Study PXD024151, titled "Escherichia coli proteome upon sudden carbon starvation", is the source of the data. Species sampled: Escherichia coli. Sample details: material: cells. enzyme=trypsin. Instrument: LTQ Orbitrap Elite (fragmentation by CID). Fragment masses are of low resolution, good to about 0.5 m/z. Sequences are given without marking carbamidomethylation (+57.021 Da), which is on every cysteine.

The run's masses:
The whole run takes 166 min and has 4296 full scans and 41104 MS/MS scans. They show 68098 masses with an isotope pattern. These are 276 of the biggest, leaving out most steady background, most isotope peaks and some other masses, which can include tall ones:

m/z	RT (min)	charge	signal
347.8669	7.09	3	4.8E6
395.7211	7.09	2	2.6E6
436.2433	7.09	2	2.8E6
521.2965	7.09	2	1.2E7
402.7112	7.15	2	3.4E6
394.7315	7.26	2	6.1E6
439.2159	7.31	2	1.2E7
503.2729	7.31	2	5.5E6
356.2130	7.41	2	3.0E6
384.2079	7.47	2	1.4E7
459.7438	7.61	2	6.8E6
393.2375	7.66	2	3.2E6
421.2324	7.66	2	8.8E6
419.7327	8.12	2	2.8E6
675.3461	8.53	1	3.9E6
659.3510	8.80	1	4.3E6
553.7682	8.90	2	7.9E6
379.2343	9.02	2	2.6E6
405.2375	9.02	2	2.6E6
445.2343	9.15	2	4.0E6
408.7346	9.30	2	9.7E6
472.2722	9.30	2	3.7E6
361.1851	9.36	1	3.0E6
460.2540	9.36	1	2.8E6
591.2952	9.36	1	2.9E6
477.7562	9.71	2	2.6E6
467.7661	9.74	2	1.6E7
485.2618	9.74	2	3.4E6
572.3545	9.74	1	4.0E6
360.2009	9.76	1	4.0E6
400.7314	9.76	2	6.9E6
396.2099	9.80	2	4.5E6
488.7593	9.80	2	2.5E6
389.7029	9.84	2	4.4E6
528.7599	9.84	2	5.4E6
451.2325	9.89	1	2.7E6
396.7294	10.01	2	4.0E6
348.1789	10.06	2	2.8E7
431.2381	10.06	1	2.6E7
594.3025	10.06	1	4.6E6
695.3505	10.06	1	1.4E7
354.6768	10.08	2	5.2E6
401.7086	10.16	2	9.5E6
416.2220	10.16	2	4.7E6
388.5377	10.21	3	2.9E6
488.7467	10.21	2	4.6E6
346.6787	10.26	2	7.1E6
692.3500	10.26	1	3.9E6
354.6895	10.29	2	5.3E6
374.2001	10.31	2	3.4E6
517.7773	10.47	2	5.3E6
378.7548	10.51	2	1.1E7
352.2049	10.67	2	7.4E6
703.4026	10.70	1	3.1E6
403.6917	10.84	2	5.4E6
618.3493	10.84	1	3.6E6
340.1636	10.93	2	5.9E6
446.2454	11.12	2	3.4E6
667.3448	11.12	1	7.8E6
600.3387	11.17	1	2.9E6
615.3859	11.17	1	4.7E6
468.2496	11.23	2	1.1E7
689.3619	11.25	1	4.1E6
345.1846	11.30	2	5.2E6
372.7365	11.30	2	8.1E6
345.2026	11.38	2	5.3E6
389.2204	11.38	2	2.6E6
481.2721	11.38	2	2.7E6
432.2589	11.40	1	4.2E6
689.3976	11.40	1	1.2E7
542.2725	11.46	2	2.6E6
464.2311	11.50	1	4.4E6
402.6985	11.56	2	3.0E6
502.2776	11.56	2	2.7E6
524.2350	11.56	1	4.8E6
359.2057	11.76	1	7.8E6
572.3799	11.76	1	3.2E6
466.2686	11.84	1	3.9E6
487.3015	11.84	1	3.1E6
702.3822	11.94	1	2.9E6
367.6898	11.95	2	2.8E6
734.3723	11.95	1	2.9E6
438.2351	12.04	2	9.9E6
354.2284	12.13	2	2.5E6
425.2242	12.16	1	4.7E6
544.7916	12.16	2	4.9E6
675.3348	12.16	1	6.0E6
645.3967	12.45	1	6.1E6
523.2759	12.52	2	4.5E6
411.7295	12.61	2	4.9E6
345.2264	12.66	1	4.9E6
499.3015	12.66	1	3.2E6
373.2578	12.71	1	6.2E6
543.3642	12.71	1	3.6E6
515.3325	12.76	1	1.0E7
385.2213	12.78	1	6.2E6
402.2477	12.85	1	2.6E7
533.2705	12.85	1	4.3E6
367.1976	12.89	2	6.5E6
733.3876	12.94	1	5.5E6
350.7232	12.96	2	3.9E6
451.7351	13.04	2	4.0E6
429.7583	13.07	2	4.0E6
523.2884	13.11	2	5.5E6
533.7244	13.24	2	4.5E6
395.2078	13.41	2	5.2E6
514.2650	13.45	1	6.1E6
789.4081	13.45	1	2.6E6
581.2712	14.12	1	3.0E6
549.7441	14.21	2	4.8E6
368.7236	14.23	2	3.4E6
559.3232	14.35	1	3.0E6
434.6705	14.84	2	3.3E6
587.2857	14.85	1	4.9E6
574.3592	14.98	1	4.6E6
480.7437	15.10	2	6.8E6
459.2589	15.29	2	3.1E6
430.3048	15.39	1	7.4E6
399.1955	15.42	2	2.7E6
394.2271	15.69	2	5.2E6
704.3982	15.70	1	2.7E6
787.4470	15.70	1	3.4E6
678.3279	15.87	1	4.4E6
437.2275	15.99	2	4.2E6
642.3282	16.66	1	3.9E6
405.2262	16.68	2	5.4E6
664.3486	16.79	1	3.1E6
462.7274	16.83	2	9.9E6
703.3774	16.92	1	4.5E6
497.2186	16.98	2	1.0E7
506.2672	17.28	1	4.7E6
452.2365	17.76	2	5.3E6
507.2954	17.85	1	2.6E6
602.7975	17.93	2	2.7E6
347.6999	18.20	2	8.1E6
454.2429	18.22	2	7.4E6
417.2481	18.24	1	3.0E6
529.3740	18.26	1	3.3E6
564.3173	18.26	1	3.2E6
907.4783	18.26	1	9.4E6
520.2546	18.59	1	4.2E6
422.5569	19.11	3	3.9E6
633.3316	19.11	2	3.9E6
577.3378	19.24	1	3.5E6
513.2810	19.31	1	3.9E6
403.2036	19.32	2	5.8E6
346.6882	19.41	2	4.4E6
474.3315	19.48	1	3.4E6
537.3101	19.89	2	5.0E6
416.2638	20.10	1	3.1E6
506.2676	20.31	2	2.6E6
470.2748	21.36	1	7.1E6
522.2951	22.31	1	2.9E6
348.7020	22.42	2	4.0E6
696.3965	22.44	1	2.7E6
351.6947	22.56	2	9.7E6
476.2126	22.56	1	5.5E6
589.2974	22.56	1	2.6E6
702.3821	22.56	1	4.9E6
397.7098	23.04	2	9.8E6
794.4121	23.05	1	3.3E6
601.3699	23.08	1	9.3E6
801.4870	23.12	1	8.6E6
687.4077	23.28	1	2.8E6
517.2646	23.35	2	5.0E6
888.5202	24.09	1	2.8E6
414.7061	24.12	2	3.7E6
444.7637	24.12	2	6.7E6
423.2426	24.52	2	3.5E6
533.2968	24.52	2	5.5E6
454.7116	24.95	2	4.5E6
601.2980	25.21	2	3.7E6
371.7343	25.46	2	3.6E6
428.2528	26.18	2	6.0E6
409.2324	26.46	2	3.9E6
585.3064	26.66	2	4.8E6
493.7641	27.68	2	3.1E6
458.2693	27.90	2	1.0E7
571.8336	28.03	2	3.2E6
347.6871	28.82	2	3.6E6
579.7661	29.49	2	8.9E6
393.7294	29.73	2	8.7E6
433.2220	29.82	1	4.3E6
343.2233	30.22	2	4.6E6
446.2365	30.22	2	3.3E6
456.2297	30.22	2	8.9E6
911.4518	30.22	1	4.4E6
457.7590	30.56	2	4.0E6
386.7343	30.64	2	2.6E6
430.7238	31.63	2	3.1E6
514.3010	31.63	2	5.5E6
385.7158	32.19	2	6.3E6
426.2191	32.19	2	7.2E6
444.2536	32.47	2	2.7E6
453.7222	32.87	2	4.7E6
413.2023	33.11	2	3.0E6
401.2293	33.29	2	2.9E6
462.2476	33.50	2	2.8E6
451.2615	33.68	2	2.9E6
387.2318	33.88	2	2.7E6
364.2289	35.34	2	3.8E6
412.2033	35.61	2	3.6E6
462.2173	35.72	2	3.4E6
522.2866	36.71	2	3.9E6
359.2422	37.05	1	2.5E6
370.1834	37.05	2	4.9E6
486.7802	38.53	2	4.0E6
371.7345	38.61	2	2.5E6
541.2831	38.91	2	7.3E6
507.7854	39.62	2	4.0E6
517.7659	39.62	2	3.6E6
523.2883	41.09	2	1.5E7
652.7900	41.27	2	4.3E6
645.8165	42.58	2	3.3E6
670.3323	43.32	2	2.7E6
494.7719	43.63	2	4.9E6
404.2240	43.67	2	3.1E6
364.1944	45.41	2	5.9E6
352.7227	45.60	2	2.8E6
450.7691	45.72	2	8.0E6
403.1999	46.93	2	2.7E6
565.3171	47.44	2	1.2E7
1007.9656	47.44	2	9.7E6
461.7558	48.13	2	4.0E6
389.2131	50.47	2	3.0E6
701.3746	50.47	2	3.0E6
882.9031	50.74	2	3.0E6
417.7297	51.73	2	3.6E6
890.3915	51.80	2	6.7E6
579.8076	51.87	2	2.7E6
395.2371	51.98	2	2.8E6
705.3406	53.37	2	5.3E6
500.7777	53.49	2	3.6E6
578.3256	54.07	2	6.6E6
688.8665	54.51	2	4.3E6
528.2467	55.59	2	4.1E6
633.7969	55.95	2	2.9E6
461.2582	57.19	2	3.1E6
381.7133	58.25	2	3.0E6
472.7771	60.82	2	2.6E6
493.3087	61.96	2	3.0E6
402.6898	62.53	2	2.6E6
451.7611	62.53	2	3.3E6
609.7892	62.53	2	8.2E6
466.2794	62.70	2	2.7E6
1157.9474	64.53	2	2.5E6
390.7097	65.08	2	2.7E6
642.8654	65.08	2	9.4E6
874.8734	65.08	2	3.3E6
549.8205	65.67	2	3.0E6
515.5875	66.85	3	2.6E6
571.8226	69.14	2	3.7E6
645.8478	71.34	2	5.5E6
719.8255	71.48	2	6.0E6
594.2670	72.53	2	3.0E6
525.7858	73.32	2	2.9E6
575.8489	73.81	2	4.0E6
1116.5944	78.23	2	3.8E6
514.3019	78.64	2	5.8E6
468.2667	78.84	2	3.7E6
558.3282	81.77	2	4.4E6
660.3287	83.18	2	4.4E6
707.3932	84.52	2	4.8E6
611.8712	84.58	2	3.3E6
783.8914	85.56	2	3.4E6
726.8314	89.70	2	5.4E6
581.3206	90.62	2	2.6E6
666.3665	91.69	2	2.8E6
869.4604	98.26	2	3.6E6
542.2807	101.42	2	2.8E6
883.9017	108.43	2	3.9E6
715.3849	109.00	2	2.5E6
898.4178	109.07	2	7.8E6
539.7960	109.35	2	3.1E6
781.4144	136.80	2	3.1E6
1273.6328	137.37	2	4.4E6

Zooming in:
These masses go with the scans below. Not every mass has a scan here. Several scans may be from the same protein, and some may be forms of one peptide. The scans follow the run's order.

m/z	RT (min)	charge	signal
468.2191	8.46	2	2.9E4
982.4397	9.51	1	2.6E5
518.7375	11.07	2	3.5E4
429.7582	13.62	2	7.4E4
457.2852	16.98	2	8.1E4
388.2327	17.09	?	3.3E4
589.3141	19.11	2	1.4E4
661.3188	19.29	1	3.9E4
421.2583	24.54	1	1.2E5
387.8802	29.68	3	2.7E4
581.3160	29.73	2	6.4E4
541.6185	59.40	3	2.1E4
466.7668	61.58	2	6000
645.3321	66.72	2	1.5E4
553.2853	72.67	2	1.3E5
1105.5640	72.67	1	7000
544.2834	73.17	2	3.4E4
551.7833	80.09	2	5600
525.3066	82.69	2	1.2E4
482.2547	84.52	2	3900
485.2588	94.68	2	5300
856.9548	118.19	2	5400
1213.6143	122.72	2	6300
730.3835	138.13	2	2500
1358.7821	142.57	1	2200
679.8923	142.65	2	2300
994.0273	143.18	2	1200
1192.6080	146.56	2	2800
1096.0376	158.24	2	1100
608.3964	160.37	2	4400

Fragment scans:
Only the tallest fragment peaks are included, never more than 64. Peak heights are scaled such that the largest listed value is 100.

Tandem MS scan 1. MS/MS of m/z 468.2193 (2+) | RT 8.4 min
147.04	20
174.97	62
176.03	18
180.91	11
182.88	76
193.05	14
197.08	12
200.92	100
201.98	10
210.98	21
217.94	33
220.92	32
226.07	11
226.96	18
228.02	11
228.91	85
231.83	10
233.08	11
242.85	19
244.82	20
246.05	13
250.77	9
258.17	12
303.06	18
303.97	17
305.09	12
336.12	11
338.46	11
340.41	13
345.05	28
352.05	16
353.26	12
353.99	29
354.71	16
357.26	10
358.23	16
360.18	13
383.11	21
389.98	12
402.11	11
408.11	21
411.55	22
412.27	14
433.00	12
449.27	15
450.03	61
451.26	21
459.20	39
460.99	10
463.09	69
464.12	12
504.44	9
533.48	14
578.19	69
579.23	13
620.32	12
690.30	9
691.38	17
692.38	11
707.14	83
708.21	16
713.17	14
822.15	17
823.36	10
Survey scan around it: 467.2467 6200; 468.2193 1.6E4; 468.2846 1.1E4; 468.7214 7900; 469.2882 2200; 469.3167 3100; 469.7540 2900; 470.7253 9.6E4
Proposed peptide: LDEDCKR, 99%
Assignments: y1 (174.97), y2 (303.06), y3 (463.09), y4 (578.19), y5 (707.14), y5²⁺ (353.99), y6 (822.15), y6²⁺ (411.55), b2 (228.91), b2-H2O (210.98), a2 (200.92), prec-H2O²⁺ (459.20), y3 iso1 (464.12), y4 iso1 (579.23), y5 iso1 (708.21)

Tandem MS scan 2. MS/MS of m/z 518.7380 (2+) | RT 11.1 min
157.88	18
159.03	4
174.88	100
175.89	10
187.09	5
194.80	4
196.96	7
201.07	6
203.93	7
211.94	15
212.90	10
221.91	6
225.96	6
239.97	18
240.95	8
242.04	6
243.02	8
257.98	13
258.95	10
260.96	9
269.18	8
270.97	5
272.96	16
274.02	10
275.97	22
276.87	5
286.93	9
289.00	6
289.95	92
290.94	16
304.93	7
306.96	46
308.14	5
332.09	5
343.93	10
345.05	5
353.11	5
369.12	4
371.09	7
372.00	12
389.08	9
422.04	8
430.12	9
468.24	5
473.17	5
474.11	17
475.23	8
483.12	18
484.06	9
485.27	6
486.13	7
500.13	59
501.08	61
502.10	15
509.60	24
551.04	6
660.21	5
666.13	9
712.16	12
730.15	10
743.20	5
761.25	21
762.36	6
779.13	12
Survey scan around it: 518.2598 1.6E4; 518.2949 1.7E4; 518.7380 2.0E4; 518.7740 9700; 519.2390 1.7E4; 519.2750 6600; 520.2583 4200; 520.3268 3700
Proposed peptide: EKLDEDCK, 99%
Assignments: y2 (306.96), y3 (422.04), y4 (551.04), y4²⁺ (275.97), y5 (666.13), y6 (779.13), b2 (257.98), b3 (371.09), b4 (486.13), b6 (730.15), y2-H2O (289.00), y2-NH3 (289.95), y6-H2O (761.25), b2-H2O (239.97), b3-H2O (353.11), b4-H2O (468.24), b6-H2O (712.16), prec-H2O²⁺ (509.60), y6-H2O iso1 (762.36)

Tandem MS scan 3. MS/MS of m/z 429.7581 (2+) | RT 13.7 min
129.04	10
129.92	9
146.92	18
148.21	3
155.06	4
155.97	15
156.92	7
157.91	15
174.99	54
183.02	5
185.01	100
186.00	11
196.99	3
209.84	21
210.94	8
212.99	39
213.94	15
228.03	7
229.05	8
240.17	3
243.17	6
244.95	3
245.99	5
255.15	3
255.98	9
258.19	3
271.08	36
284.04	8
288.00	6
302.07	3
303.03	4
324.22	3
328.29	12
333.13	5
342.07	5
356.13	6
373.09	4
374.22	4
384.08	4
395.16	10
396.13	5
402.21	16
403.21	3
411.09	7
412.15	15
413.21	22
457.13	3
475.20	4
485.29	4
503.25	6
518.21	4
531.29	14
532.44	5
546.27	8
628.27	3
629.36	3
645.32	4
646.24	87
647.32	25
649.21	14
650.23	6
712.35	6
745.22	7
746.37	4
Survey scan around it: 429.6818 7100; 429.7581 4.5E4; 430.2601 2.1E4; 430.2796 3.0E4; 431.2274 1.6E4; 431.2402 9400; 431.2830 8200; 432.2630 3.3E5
Proposed peptide: IVDEVRK, 99%
Assignments: y1 (146.92), y2 (303.03), y3 (402.21), y4 (531.29), y5 (646.24), b2 (212.99), b3 (328.29), b4 (457.13), b6 (712.35), y1-H2O (129.04), y5-H2O (628.27), a2 (185.01), y3 iso1 (403.21), y4 iso1 (532.44), y5 iso1 (647.32)

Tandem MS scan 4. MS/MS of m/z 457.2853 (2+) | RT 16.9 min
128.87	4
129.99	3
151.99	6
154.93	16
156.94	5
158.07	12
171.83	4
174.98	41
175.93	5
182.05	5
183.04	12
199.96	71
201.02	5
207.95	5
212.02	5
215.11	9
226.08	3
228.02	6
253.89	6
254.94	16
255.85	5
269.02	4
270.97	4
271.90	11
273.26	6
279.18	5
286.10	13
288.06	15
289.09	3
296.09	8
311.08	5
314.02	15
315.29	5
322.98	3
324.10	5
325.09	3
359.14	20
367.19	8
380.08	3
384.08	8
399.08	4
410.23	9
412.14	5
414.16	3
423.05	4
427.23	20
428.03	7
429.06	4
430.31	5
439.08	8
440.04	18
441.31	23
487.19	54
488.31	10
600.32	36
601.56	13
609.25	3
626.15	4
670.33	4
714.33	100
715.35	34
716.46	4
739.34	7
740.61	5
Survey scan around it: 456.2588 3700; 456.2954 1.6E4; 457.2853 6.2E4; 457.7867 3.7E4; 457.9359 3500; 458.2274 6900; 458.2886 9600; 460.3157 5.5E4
Proposed peptide: AKNIQAIR, 99%
Assignments: y1 (174.98), y2 (288.06), y3 (359.14), y4 (487.19), y5 (600.32), y6 (714.33), b2 (199.96), b3 (314.02), b4 (427.23), b7 (739.34), y1-NH3 (158.07), b2-H2O (182.05), b2-NH3 (183.04), b3-H2O (296.09), b4-NH3 (410.23), b6-NH3 (609.25), a3 (286.10), y4 iso1 (488.31), y6 iso1 (715.35)

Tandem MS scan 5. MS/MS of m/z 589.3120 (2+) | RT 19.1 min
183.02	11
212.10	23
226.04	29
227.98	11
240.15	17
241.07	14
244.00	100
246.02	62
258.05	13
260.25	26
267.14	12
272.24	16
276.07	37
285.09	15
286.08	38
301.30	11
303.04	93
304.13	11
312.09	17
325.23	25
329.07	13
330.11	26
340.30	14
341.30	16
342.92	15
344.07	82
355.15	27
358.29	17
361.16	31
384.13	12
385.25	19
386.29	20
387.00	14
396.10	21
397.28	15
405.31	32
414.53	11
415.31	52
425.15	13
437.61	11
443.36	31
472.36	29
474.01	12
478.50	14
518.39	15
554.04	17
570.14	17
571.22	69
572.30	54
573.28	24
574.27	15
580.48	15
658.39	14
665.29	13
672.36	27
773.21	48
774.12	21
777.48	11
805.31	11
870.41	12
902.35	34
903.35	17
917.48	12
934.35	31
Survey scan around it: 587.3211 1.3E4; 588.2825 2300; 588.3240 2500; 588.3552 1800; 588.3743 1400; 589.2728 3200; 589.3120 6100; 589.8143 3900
Proposed peptide: M[Oxidation]KETVTVEPK, 99%
Assignments: y2 (244.00), y4 (472.36), y6 (672.36), y7 (773.21), y8 (902.35), b2 (276.07), b3 (405.31), b5²⁺ (303.04), b7 (805.31), b8 (934.35), y2-H2O (226.04), y3-H2O (355.15), b2-H2O (258.05), b3-H2O or y7²⁺ (387.00), prec-H2O²⁺ (580.48), y7 iso1 (774.12), y8 iso1 (903.35)

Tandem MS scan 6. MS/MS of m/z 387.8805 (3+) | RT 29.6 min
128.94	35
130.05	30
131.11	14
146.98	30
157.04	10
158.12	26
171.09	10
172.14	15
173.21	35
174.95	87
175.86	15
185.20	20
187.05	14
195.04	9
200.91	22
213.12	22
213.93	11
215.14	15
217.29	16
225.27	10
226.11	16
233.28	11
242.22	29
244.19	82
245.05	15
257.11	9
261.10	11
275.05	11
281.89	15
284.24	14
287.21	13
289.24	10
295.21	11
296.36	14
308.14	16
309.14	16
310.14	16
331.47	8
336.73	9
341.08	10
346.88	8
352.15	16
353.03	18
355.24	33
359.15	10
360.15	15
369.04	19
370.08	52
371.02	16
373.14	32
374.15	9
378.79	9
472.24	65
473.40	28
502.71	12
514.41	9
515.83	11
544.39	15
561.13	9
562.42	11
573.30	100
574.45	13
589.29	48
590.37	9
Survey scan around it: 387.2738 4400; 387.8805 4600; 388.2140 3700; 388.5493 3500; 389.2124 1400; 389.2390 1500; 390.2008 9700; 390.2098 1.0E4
Relative to scan 5, this peptide measures about 15.99 Da lighter. The peaks in common include scan 5's y2 and y4. Shifted by that mass, divided by the ion's charge: scan 5's b5²⁺ to 295.21.
Proposed peptide: MKETVTVEPK, 99%
Assignments: y2 (244.19), y3 (373.14), y4 (472.24), y5 (573.30), y5²⁺ (287.21), y9²⁺ (515.83), b5 (589.29), b5²⁺ (295.21), y2-H2O (226.11), y6²⁺ or b6-H2O²⁺ (336.73), y3 iso1 (374.15), y4 iso1 (473.40), y5 iso1 (574.45), b5 iso1 (590.37)

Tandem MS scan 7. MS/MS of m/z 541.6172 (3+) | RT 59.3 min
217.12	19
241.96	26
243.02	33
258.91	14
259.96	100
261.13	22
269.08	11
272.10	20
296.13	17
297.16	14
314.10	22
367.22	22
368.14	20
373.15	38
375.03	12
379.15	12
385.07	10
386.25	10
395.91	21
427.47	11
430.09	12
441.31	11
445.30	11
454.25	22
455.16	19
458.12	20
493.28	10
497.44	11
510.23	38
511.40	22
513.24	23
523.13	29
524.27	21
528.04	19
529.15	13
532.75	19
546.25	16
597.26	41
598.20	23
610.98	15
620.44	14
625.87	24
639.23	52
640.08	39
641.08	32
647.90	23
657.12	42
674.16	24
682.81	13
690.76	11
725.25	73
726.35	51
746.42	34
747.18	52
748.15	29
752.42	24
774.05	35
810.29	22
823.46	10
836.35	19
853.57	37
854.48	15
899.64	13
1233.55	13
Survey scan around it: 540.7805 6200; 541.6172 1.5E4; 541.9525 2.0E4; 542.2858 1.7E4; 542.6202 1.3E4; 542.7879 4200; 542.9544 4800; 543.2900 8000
Proposed peptide: MQ[Ammonia-loss]AASGQLQQSHLLK, 75%
Assignments: y2 (259.96), y3 (373.15), y4 (510.23), y5 (597.26), y6 (725.25), y7 (853.57), y7²⁺ (427.47), y13²⁺ (690.76), y14²⁺ (746.42), b2 (243.02), b3 (314.10), b4 (385.07), b7 (657.12), b12²⁺ (625.87), y7-NH3 (836.35), y7 iso1 (854.48)

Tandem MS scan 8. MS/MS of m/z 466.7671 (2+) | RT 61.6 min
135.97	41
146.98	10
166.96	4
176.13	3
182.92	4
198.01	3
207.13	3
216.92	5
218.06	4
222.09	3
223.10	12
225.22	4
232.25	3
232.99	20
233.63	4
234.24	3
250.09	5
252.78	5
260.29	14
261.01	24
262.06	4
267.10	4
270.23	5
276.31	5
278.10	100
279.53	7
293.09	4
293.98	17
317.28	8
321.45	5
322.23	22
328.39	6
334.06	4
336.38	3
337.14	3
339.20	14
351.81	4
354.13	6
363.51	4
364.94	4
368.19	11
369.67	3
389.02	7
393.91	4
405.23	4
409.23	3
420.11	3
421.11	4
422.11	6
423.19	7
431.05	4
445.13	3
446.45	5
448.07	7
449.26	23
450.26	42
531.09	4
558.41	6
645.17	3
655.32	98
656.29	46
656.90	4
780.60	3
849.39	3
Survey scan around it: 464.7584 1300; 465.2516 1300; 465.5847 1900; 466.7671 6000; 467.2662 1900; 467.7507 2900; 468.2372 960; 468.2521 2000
Proposed peptide: YNPLQVAK, 99%
Assignments: y1 (146.98), y3 (317.28), y4²⁺ (223.10), y5 (558.41), y6 (655.32), b2 (278.10), b2-H2O (260.29), b2-NH3 (261.01), a2 (250.09), y6 iso1 (656.29)

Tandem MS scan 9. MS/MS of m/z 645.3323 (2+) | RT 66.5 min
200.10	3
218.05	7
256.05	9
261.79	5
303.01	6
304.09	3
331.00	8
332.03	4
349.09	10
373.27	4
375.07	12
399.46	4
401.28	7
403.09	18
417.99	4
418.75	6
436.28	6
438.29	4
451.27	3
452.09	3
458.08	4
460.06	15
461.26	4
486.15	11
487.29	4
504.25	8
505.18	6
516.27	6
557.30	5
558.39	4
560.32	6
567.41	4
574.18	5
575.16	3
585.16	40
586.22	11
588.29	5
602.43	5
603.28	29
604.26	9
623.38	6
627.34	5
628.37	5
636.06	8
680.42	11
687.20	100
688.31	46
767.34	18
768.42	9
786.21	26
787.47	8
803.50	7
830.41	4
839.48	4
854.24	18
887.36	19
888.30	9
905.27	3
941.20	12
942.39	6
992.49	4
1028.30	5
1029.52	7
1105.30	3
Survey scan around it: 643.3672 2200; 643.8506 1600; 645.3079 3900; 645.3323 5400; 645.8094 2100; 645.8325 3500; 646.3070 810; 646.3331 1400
Proposed peptide: SPAFTVPESAQR, 99%
Assignments: y2 (303.01), y6 (687.20), y7 (786.21), y8 (887.36), b3 (256.05), b4 (403.09), b5 (504.25), b6 (603.28), b5-H2O (486.15), b6-H2O (585.16), a4 (375.07), prec-H2O²⁺ (636.06), b5-H2O iso1 (487.29), b6-H2O iso1 (586.22), b6 iso1 (604.26), y6 iso1 (688.31), y8 iso1 (888.30)

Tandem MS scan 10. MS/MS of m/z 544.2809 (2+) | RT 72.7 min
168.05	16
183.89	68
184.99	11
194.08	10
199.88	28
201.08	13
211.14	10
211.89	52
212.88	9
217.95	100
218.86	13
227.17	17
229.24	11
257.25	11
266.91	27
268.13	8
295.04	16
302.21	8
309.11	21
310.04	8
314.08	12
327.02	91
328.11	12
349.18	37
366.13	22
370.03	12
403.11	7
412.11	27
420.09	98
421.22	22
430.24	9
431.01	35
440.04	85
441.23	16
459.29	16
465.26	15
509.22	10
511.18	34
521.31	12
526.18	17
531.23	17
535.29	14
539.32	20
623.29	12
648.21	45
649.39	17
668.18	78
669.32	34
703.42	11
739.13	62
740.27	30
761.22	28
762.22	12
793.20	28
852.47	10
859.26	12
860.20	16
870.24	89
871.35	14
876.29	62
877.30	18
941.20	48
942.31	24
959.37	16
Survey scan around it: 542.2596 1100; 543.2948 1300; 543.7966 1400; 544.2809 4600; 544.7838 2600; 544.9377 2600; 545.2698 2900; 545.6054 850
Proposed peptide: QT[Dehydrated]DLVEAMAK, 85%
Assignments: y2 (217.95), y3 (349.18), y4 (420.09), y6 (648.21), y7 (761.22), y8 (876.29), y9 (959.37), b2 (211.89), b3 (327.02), b4 (440.04), b6 (668.18), b7 (739.13), b8 (870.24), b9 (941.20), y4-NH3 (403.11), y8-NH3 (859.26), a2 (183.89), a4 (412.11), prec-H2O²⁺ (535.29), y4 iso1 (421.22), b4 iso1 (441.23), y6 iso1 (649.39), b6 iso1 (669.32), b7 iso1 (740.27), y7 iso1 (762.22), b8 iso1 (871.35), y8 iso1 (877.30)

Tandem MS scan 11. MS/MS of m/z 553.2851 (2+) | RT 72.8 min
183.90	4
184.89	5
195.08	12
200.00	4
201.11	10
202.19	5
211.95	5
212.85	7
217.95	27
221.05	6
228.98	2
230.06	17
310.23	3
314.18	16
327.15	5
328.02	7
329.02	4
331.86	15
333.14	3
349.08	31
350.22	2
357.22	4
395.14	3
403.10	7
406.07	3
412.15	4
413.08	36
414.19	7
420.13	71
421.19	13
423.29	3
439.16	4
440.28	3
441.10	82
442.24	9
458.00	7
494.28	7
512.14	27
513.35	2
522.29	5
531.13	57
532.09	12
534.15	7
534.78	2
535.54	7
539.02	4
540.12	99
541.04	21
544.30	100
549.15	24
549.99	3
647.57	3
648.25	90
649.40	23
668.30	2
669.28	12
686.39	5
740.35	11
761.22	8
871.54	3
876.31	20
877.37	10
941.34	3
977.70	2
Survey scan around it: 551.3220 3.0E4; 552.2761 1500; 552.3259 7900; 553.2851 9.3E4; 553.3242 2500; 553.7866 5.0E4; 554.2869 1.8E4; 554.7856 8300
Compared with scan 10, the neutral mass is about 18.01 Da heavier. Recurring here: that scan's y2, y3, y4, y6, y7 and y8. Shifted by that mass: scan 10's b2 to 230.06, b4 to 458.00, b6 to 686.39.
Proposed peptide: QTDLVEAMAK, 99%
Assignments: y2 (217.95), y3 (349.08), y4 (420.13), y5 (549.15), y6 (648.25), y7 (761.22), y8 (876.31), b2 (230.06), b4 (458.00), b6 (686.39), y2-H2O (200.00), y2-NH3 (201.11), y4-NH3 (403.10), b2-H2O (211.95), b3-H2O (327.15), b3-NH3 (328.02), b4-NH3 (441.10), b6-H2O (668.30), b6-NH3 (669.28), b7-NH3 (740.35), b9-H2O (941.34), prec-H2O²⁺ (544.30), y3 iso1 (350.22), y4 iso1 (421.19), b4-NH3 iso1 (442.24), y5 iso1 (549.99), y6 iso1 (649.40), y8 iso1 (877.37)

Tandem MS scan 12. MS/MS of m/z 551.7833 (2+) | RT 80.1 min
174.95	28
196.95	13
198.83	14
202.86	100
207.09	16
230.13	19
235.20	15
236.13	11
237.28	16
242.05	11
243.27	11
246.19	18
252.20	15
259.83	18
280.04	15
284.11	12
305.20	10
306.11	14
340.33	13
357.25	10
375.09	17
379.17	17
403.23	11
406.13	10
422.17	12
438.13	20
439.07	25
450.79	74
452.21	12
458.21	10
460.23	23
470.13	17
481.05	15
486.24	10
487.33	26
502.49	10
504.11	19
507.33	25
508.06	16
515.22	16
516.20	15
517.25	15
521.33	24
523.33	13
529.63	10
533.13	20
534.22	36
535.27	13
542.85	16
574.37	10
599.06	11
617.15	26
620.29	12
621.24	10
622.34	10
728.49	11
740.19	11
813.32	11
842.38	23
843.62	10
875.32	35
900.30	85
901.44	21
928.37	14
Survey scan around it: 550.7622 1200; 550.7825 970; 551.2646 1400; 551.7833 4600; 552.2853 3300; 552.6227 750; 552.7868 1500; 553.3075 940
Proposed peptide: TTPWLEEAR, 99%
Assignments: y3 (375.09), y4 (504.11), y5 (617.15), y7 (900.30), y7²⁺ (450.79), b2 (202.86), b8 (928.37), y1 or a2 (174.95), prec-H2O²⁺ (542.85), y7 iso1 (901.44)

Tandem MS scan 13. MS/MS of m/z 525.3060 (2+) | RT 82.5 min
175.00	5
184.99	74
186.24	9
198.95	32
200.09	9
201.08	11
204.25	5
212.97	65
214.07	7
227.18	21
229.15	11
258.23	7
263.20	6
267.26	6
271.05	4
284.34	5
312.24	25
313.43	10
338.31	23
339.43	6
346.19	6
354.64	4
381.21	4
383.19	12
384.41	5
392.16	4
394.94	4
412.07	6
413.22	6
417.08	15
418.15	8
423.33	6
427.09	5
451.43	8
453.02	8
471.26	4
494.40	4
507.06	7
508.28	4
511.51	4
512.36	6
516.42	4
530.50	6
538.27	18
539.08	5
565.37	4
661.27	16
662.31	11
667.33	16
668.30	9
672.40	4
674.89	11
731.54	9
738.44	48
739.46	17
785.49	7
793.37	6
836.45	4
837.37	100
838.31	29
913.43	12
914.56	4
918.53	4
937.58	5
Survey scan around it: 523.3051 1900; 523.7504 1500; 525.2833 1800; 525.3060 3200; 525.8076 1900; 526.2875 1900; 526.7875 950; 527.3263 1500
Proposed peptide: VLVAESLYR, 99%
Assignments: y1 (175.00), y2 (338.31), y3 (451.43), y4 (538.27), y5 (667.33), y6 (738.44), y7 (837.37), b2 (212.97), b3 (312.24), b4 (383.19), b5 (512.36), b5-H2O (494.40), a2 (184.99), a3 (284.34), y4 iso1 (539.08), y5 iso1 (668.30), y6 iso1 (739.46), y7 iso1 (838.31)

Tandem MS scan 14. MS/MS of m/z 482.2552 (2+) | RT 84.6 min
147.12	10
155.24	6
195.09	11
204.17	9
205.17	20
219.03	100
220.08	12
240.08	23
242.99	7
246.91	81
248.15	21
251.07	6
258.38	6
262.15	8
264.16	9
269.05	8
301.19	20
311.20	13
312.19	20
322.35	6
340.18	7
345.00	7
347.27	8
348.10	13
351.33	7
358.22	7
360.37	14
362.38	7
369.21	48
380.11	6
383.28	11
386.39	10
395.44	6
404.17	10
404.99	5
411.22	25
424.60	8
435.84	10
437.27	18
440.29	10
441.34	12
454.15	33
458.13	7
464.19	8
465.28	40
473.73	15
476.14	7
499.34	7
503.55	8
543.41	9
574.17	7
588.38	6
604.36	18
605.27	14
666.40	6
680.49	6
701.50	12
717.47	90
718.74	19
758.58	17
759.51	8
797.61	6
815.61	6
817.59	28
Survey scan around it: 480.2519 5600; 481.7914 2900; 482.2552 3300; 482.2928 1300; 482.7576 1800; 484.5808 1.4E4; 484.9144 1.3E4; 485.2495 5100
Proposed peptide: FVLDGMPGK, 98%
Assignments: y1 (147.12), y2 (204.17), y3 (301.19), y6 (604.36), y7 (717.47), b3 (360.37), b8 (817.59), a2 (219.03)

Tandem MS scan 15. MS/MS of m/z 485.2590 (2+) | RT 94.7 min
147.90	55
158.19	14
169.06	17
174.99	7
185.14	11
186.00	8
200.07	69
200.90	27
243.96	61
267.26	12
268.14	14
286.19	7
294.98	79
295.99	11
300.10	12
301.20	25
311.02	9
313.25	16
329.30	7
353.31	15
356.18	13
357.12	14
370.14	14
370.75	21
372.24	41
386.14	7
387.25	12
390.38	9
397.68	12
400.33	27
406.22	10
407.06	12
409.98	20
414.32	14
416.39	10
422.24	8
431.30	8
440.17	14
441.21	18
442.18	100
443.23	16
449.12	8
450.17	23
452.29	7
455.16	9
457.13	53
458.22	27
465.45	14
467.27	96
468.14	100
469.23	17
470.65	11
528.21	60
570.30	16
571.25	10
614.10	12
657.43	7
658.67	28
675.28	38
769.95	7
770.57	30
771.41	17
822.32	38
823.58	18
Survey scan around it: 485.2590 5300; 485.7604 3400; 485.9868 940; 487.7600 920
Proposed peptide: AKISQFFE, 99%
Assignments: y1 (147.90), y2 (294.98), y3 (442.18), y4 (570.30), b2 (200.07), b3 (313.25), b4 (400.33), b5 (528.21), b6 (675.28), b7 (822.32), y3 iso1 (443.23)

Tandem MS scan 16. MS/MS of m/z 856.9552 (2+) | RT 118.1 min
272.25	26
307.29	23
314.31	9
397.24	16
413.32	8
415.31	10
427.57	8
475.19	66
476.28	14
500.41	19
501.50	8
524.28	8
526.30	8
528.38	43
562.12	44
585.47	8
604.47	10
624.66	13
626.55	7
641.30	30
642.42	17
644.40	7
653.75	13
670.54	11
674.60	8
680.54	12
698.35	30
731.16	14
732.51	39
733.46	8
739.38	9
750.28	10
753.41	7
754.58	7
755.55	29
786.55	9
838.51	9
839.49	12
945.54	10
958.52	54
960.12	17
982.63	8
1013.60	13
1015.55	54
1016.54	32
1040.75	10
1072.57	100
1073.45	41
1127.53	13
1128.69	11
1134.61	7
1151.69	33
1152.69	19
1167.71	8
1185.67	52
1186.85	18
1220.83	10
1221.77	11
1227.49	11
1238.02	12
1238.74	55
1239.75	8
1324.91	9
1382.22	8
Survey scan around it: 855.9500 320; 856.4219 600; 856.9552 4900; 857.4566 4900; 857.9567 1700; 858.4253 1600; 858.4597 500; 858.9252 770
Proposed peptide: DVSLLIGGPEGLSPACK, 99%
Assignments: y2 (307.29), y4 (475.19), y7 (732.51), y9 (958.52), y10 (1015.55), y11 (1072.57), y12 (1185.67), b4 (415.31), b5 (528.38), b6 (641.30), b7 (698.35), b8 (755.55), b12 (1151.69), b13 (1238.74), b4-H2O (397.24), b7-H2O (680.54), b12-NH3 (1134.61), a5 (500.41), a7 (670.54), y4 iso1 (476.28), y7 iso1 (733.46), y10 iso1 (1016.54), y11 iso1 (1073.45), b12 iso1 (1152.69), y12 iso1 (1186.85), b13 iso1 (1239.75)

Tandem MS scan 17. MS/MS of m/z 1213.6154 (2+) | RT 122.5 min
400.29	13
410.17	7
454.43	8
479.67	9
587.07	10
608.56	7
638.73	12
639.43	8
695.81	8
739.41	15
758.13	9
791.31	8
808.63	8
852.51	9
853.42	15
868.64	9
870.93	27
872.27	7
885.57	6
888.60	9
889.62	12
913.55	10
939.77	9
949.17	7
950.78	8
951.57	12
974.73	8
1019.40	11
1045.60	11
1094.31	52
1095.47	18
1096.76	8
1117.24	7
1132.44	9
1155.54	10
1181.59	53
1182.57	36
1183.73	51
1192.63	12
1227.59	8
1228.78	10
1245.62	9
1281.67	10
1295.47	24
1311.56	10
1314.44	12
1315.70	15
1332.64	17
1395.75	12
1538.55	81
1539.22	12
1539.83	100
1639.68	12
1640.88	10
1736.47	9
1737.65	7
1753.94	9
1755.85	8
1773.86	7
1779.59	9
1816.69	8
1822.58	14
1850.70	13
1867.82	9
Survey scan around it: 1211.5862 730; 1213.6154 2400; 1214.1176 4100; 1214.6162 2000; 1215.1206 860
Proposed peptide: LASSSLNNTPFLSPEETYQLSK, 90%
Assignments: y6 (739.41), y9 (1094.31), y10 (1181.59), y13 (1538.55), y14 (1639.68), y15 (1753.94), y16 (1867.82), b9 (888.60), b11 (1132.44), b12 (1245.62), b13 (1332.64), b12-H2O (1227.59), b13-NH3 (1315.70), y7 or y15-H2O²⁺ (868.64), y9 iso1 (1095.47), y10 iso1 (1182.57), y14 iso1 (1640.88)

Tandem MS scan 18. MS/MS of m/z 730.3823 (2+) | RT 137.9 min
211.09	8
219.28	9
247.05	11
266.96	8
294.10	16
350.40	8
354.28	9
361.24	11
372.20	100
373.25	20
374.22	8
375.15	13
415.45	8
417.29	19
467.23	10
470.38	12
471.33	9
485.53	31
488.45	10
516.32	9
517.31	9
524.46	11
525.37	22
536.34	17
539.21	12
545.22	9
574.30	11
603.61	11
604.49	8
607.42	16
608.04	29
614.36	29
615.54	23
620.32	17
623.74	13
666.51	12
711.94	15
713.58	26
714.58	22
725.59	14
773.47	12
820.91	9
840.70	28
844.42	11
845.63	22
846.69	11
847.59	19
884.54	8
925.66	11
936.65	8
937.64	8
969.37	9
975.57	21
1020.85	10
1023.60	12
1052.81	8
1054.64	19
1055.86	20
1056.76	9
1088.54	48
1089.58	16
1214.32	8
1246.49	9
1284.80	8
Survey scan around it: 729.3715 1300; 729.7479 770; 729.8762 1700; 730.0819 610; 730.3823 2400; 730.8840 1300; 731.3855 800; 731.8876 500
Proposed peptide: DMPFELIEIPAGK, 99%
Assignments: y4 (372.20), y6 (614.36), y8 (840.70), y11²⁺ (607.42), b2 (247.05), b5 (620.32), b8 (975.57), b9 (1088.54), y4-H2O (354.28), a2 (219.28), y5 or y9²⁺ (485.53), y4 iso1 (373.25), b9 iso1 (1089.58)

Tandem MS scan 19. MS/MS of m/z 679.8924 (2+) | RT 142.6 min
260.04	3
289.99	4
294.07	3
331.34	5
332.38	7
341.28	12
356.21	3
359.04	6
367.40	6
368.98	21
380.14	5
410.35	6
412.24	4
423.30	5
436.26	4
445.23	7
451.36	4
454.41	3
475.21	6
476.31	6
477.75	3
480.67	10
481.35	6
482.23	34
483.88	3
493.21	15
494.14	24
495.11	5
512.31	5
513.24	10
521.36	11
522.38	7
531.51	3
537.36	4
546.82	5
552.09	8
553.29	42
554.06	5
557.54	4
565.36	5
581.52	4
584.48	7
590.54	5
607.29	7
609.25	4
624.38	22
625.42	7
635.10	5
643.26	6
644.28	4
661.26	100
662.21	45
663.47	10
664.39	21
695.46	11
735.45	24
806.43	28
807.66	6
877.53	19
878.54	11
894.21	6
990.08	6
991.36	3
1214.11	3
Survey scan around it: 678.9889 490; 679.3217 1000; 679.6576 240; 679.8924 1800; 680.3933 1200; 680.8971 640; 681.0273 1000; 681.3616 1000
Proposed peptide: [Gln->pyro-Glu]-QSGILAAAGIYALK, 99%
Assignments: y2 (260.04), y3 (331.34), y4 (494.14), y6 (664.39), y7 (735.45), y8 (806.43), y9 (877.53), b5 (482.23), b6 (553.29), b8 (695.46), a4 (341.28), b7 or y13²⁺ (624.38), y4 iso1 (495.11), y9 iso1 (878.54)

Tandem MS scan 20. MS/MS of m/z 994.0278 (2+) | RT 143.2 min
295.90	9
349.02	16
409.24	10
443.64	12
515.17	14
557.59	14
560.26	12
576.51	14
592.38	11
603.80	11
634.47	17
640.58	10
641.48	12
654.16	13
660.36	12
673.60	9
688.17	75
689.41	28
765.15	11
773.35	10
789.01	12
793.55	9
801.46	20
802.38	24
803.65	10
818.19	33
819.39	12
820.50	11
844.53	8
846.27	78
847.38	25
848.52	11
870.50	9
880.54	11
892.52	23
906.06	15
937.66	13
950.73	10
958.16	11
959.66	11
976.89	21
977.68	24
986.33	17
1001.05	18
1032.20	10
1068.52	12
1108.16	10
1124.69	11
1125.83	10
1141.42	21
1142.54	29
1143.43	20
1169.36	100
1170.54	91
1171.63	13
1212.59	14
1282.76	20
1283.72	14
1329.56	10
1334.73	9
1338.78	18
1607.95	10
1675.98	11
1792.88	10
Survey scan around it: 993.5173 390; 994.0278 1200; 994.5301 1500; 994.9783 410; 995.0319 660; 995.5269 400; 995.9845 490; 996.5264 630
Proposed peptide: QLAFNMLPLLPDSEGSVR, 90%
Assignments: y8 (846.27), y11 (1169.36), y12 (1282.76), b7 (818.19), b10 (1141.42), b3-NH3 (295.90), b6-NH3 (688.17), b7 iso1 (819.39), y8 iso1 (847.38), y11 iso1 (1170.54), y12 iso1 (1283.72)

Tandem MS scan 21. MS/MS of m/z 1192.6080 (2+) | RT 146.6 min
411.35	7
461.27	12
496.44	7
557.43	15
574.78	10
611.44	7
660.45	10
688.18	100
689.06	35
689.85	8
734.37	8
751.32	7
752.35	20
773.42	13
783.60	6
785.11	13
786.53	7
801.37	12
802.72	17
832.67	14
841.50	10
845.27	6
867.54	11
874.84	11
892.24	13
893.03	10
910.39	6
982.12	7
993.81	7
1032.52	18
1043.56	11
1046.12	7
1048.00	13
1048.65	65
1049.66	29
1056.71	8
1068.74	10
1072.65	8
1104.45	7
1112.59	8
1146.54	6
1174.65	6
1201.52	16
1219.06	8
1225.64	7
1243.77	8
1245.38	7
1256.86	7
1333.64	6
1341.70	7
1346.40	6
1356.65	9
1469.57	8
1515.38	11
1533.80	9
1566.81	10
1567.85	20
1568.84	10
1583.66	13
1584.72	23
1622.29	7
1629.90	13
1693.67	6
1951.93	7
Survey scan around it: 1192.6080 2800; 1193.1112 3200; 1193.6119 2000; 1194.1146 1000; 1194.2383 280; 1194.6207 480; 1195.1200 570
Proposed peptide: [Gln->pyro-Glu]-QLAFNMLPLLPDSEGSVREER, 90%
Assignments: y7 (832.67), y9 (1048.65), y14 (1583.66), b5 (557.43), b7 (801.37), b18 (1951.93), y10-NH3 (1146.54), y12-NH3 (1356.65), y13-NH3 (1469.57), y14-NH3 (1566.81), a6 (660.45), a7 (773.42), b6 or y5 (688.18), y9 iso1 (1049.66)

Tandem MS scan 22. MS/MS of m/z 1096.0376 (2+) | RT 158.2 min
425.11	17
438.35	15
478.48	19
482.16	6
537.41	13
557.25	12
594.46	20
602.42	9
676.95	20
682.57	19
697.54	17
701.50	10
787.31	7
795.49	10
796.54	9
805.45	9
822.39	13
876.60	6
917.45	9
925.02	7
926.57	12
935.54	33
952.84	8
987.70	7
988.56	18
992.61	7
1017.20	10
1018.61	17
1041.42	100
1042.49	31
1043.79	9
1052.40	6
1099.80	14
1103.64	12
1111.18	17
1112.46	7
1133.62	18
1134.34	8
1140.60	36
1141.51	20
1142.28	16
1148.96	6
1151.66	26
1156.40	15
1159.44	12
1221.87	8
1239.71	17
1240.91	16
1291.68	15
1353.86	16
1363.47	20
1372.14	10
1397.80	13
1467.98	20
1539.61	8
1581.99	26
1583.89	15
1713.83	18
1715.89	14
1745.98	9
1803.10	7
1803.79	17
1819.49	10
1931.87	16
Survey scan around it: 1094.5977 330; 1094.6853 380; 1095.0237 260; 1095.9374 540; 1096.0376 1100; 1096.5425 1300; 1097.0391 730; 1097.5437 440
Proposed peptide: GANFGYDNLVVDMLGFSIMK, 90%
Assignments: y4 (478.48), y6 (682.57), y7 (795.49), y8 (926.57), y9 (1041.42), y10 (1140.60), y11 (1239.71), y12²⁺ (676.95), y14 (1581.99), b16 (1713.83), y11-H2O (1221.87), b8-NH3 (822.39), b9-NH3 (935.54), b11-NH3 (1133.62), y9 iso1 (1042.49), y10 iso1 (1141.51)

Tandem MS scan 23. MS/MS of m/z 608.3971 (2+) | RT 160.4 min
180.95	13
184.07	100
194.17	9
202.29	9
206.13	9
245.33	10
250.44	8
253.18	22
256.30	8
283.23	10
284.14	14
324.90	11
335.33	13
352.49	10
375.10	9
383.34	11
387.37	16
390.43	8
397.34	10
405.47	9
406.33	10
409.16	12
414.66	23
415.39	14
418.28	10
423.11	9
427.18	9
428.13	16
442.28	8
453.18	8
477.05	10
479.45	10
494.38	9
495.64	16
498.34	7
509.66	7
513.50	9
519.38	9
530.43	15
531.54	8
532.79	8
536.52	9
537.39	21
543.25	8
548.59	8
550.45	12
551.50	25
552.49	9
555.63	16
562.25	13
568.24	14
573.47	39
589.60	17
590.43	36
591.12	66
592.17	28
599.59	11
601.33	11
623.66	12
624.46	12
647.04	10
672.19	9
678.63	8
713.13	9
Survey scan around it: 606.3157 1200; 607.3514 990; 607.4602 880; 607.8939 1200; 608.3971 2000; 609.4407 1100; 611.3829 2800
Proposed peptide: unidentified

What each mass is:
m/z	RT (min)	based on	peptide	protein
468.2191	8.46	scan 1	LDEDCKR	hisS
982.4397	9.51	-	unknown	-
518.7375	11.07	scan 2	EKLDEDCK	hisS
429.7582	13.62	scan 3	IVDEVRK	usg
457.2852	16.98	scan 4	AKNIQAIR	hisS
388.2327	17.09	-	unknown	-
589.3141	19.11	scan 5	M[Oxidation]KETVTVEPK	udk
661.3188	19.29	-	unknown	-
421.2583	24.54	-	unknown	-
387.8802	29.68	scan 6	MKETVTVEPK	udk
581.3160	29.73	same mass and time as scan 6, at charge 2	MKETVTVEPK	udk
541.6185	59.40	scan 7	MQ[Ammonia-loss]AASGQLQQSHLLK (uncertain)	rpmC, if the peptide is right
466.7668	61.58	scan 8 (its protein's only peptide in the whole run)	YNPLQVAK	ytfK (rests on one peptide)
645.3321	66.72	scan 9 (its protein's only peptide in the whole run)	SPAFTVPESAQR	cedA (rests on one peptide)
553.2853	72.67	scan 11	QTDLVEAMAK	kdsA
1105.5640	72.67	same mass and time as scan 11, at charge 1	QTDLVEAMAK	kdsA
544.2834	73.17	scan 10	QT[Dehydrated]DLVEAMAK	kdsA
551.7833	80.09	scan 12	TTPWLEEAR	rpoN
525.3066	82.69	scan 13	VLVAESLYR	rlmH
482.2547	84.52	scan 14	FVLDGMPGK	flhA
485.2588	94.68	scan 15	AKISQFFE	udk
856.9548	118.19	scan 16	DVSLLIGGPEGLSPACK	rlmH
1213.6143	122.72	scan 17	LASSSLNNTPFLSPEETYQLSK	pqqL
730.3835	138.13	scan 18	DMPFELIEIPAGK	rlmH
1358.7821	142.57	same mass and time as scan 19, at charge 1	[Gln->pyro-Glu]-QSGILAAAGIYALK	ltaE
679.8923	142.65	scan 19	[Gln->pyro-Glu]-QSGILAAAGIYALK	ltaE
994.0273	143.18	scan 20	QLAFNMLPLLPDSEGSVR	usg
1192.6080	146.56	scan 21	[Gln->pyro-Glu]-QLAFNMLPLLPDSEGSVREER	usg
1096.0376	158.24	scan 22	GANFGYDNLVVDMLGFSIMK	kdsA
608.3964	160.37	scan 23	unknown	-

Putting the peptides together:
- Scans 1, 2 and 4: 3 peptides of Histidine--tRNA ligase (hisS, P60908). These scans cover residues 2-9 and 190-198 of its 424 residues.
- Scans 3, 20 and 21: 3 peptides of USG-1 protein (usg, P08390). These scans cover residues 194-214 and 216-222 of its 337 residues.
- Scans 5, 6 and 15: 2 peptides of Uridine kinase (udk, P0A8F6). These scans cover residues 103-112 and 206-213 of its 213 residues.
- Scans 10, 11 and 22: 2 peptides of 2-dehydro-3-deoxyphosphooctonate aldolase (kdsA, Q8XDE7). These scans cover residues 121-130 and 169-188 of its 284 residues.
- Scans 13, 16 and 18: 3 peptides of Ribosomal RNA large subunit methyltransferase H (rlmH, P0A8J0). These scans cover residues 30-42, 97-113 and 134-142 of its 155 residues.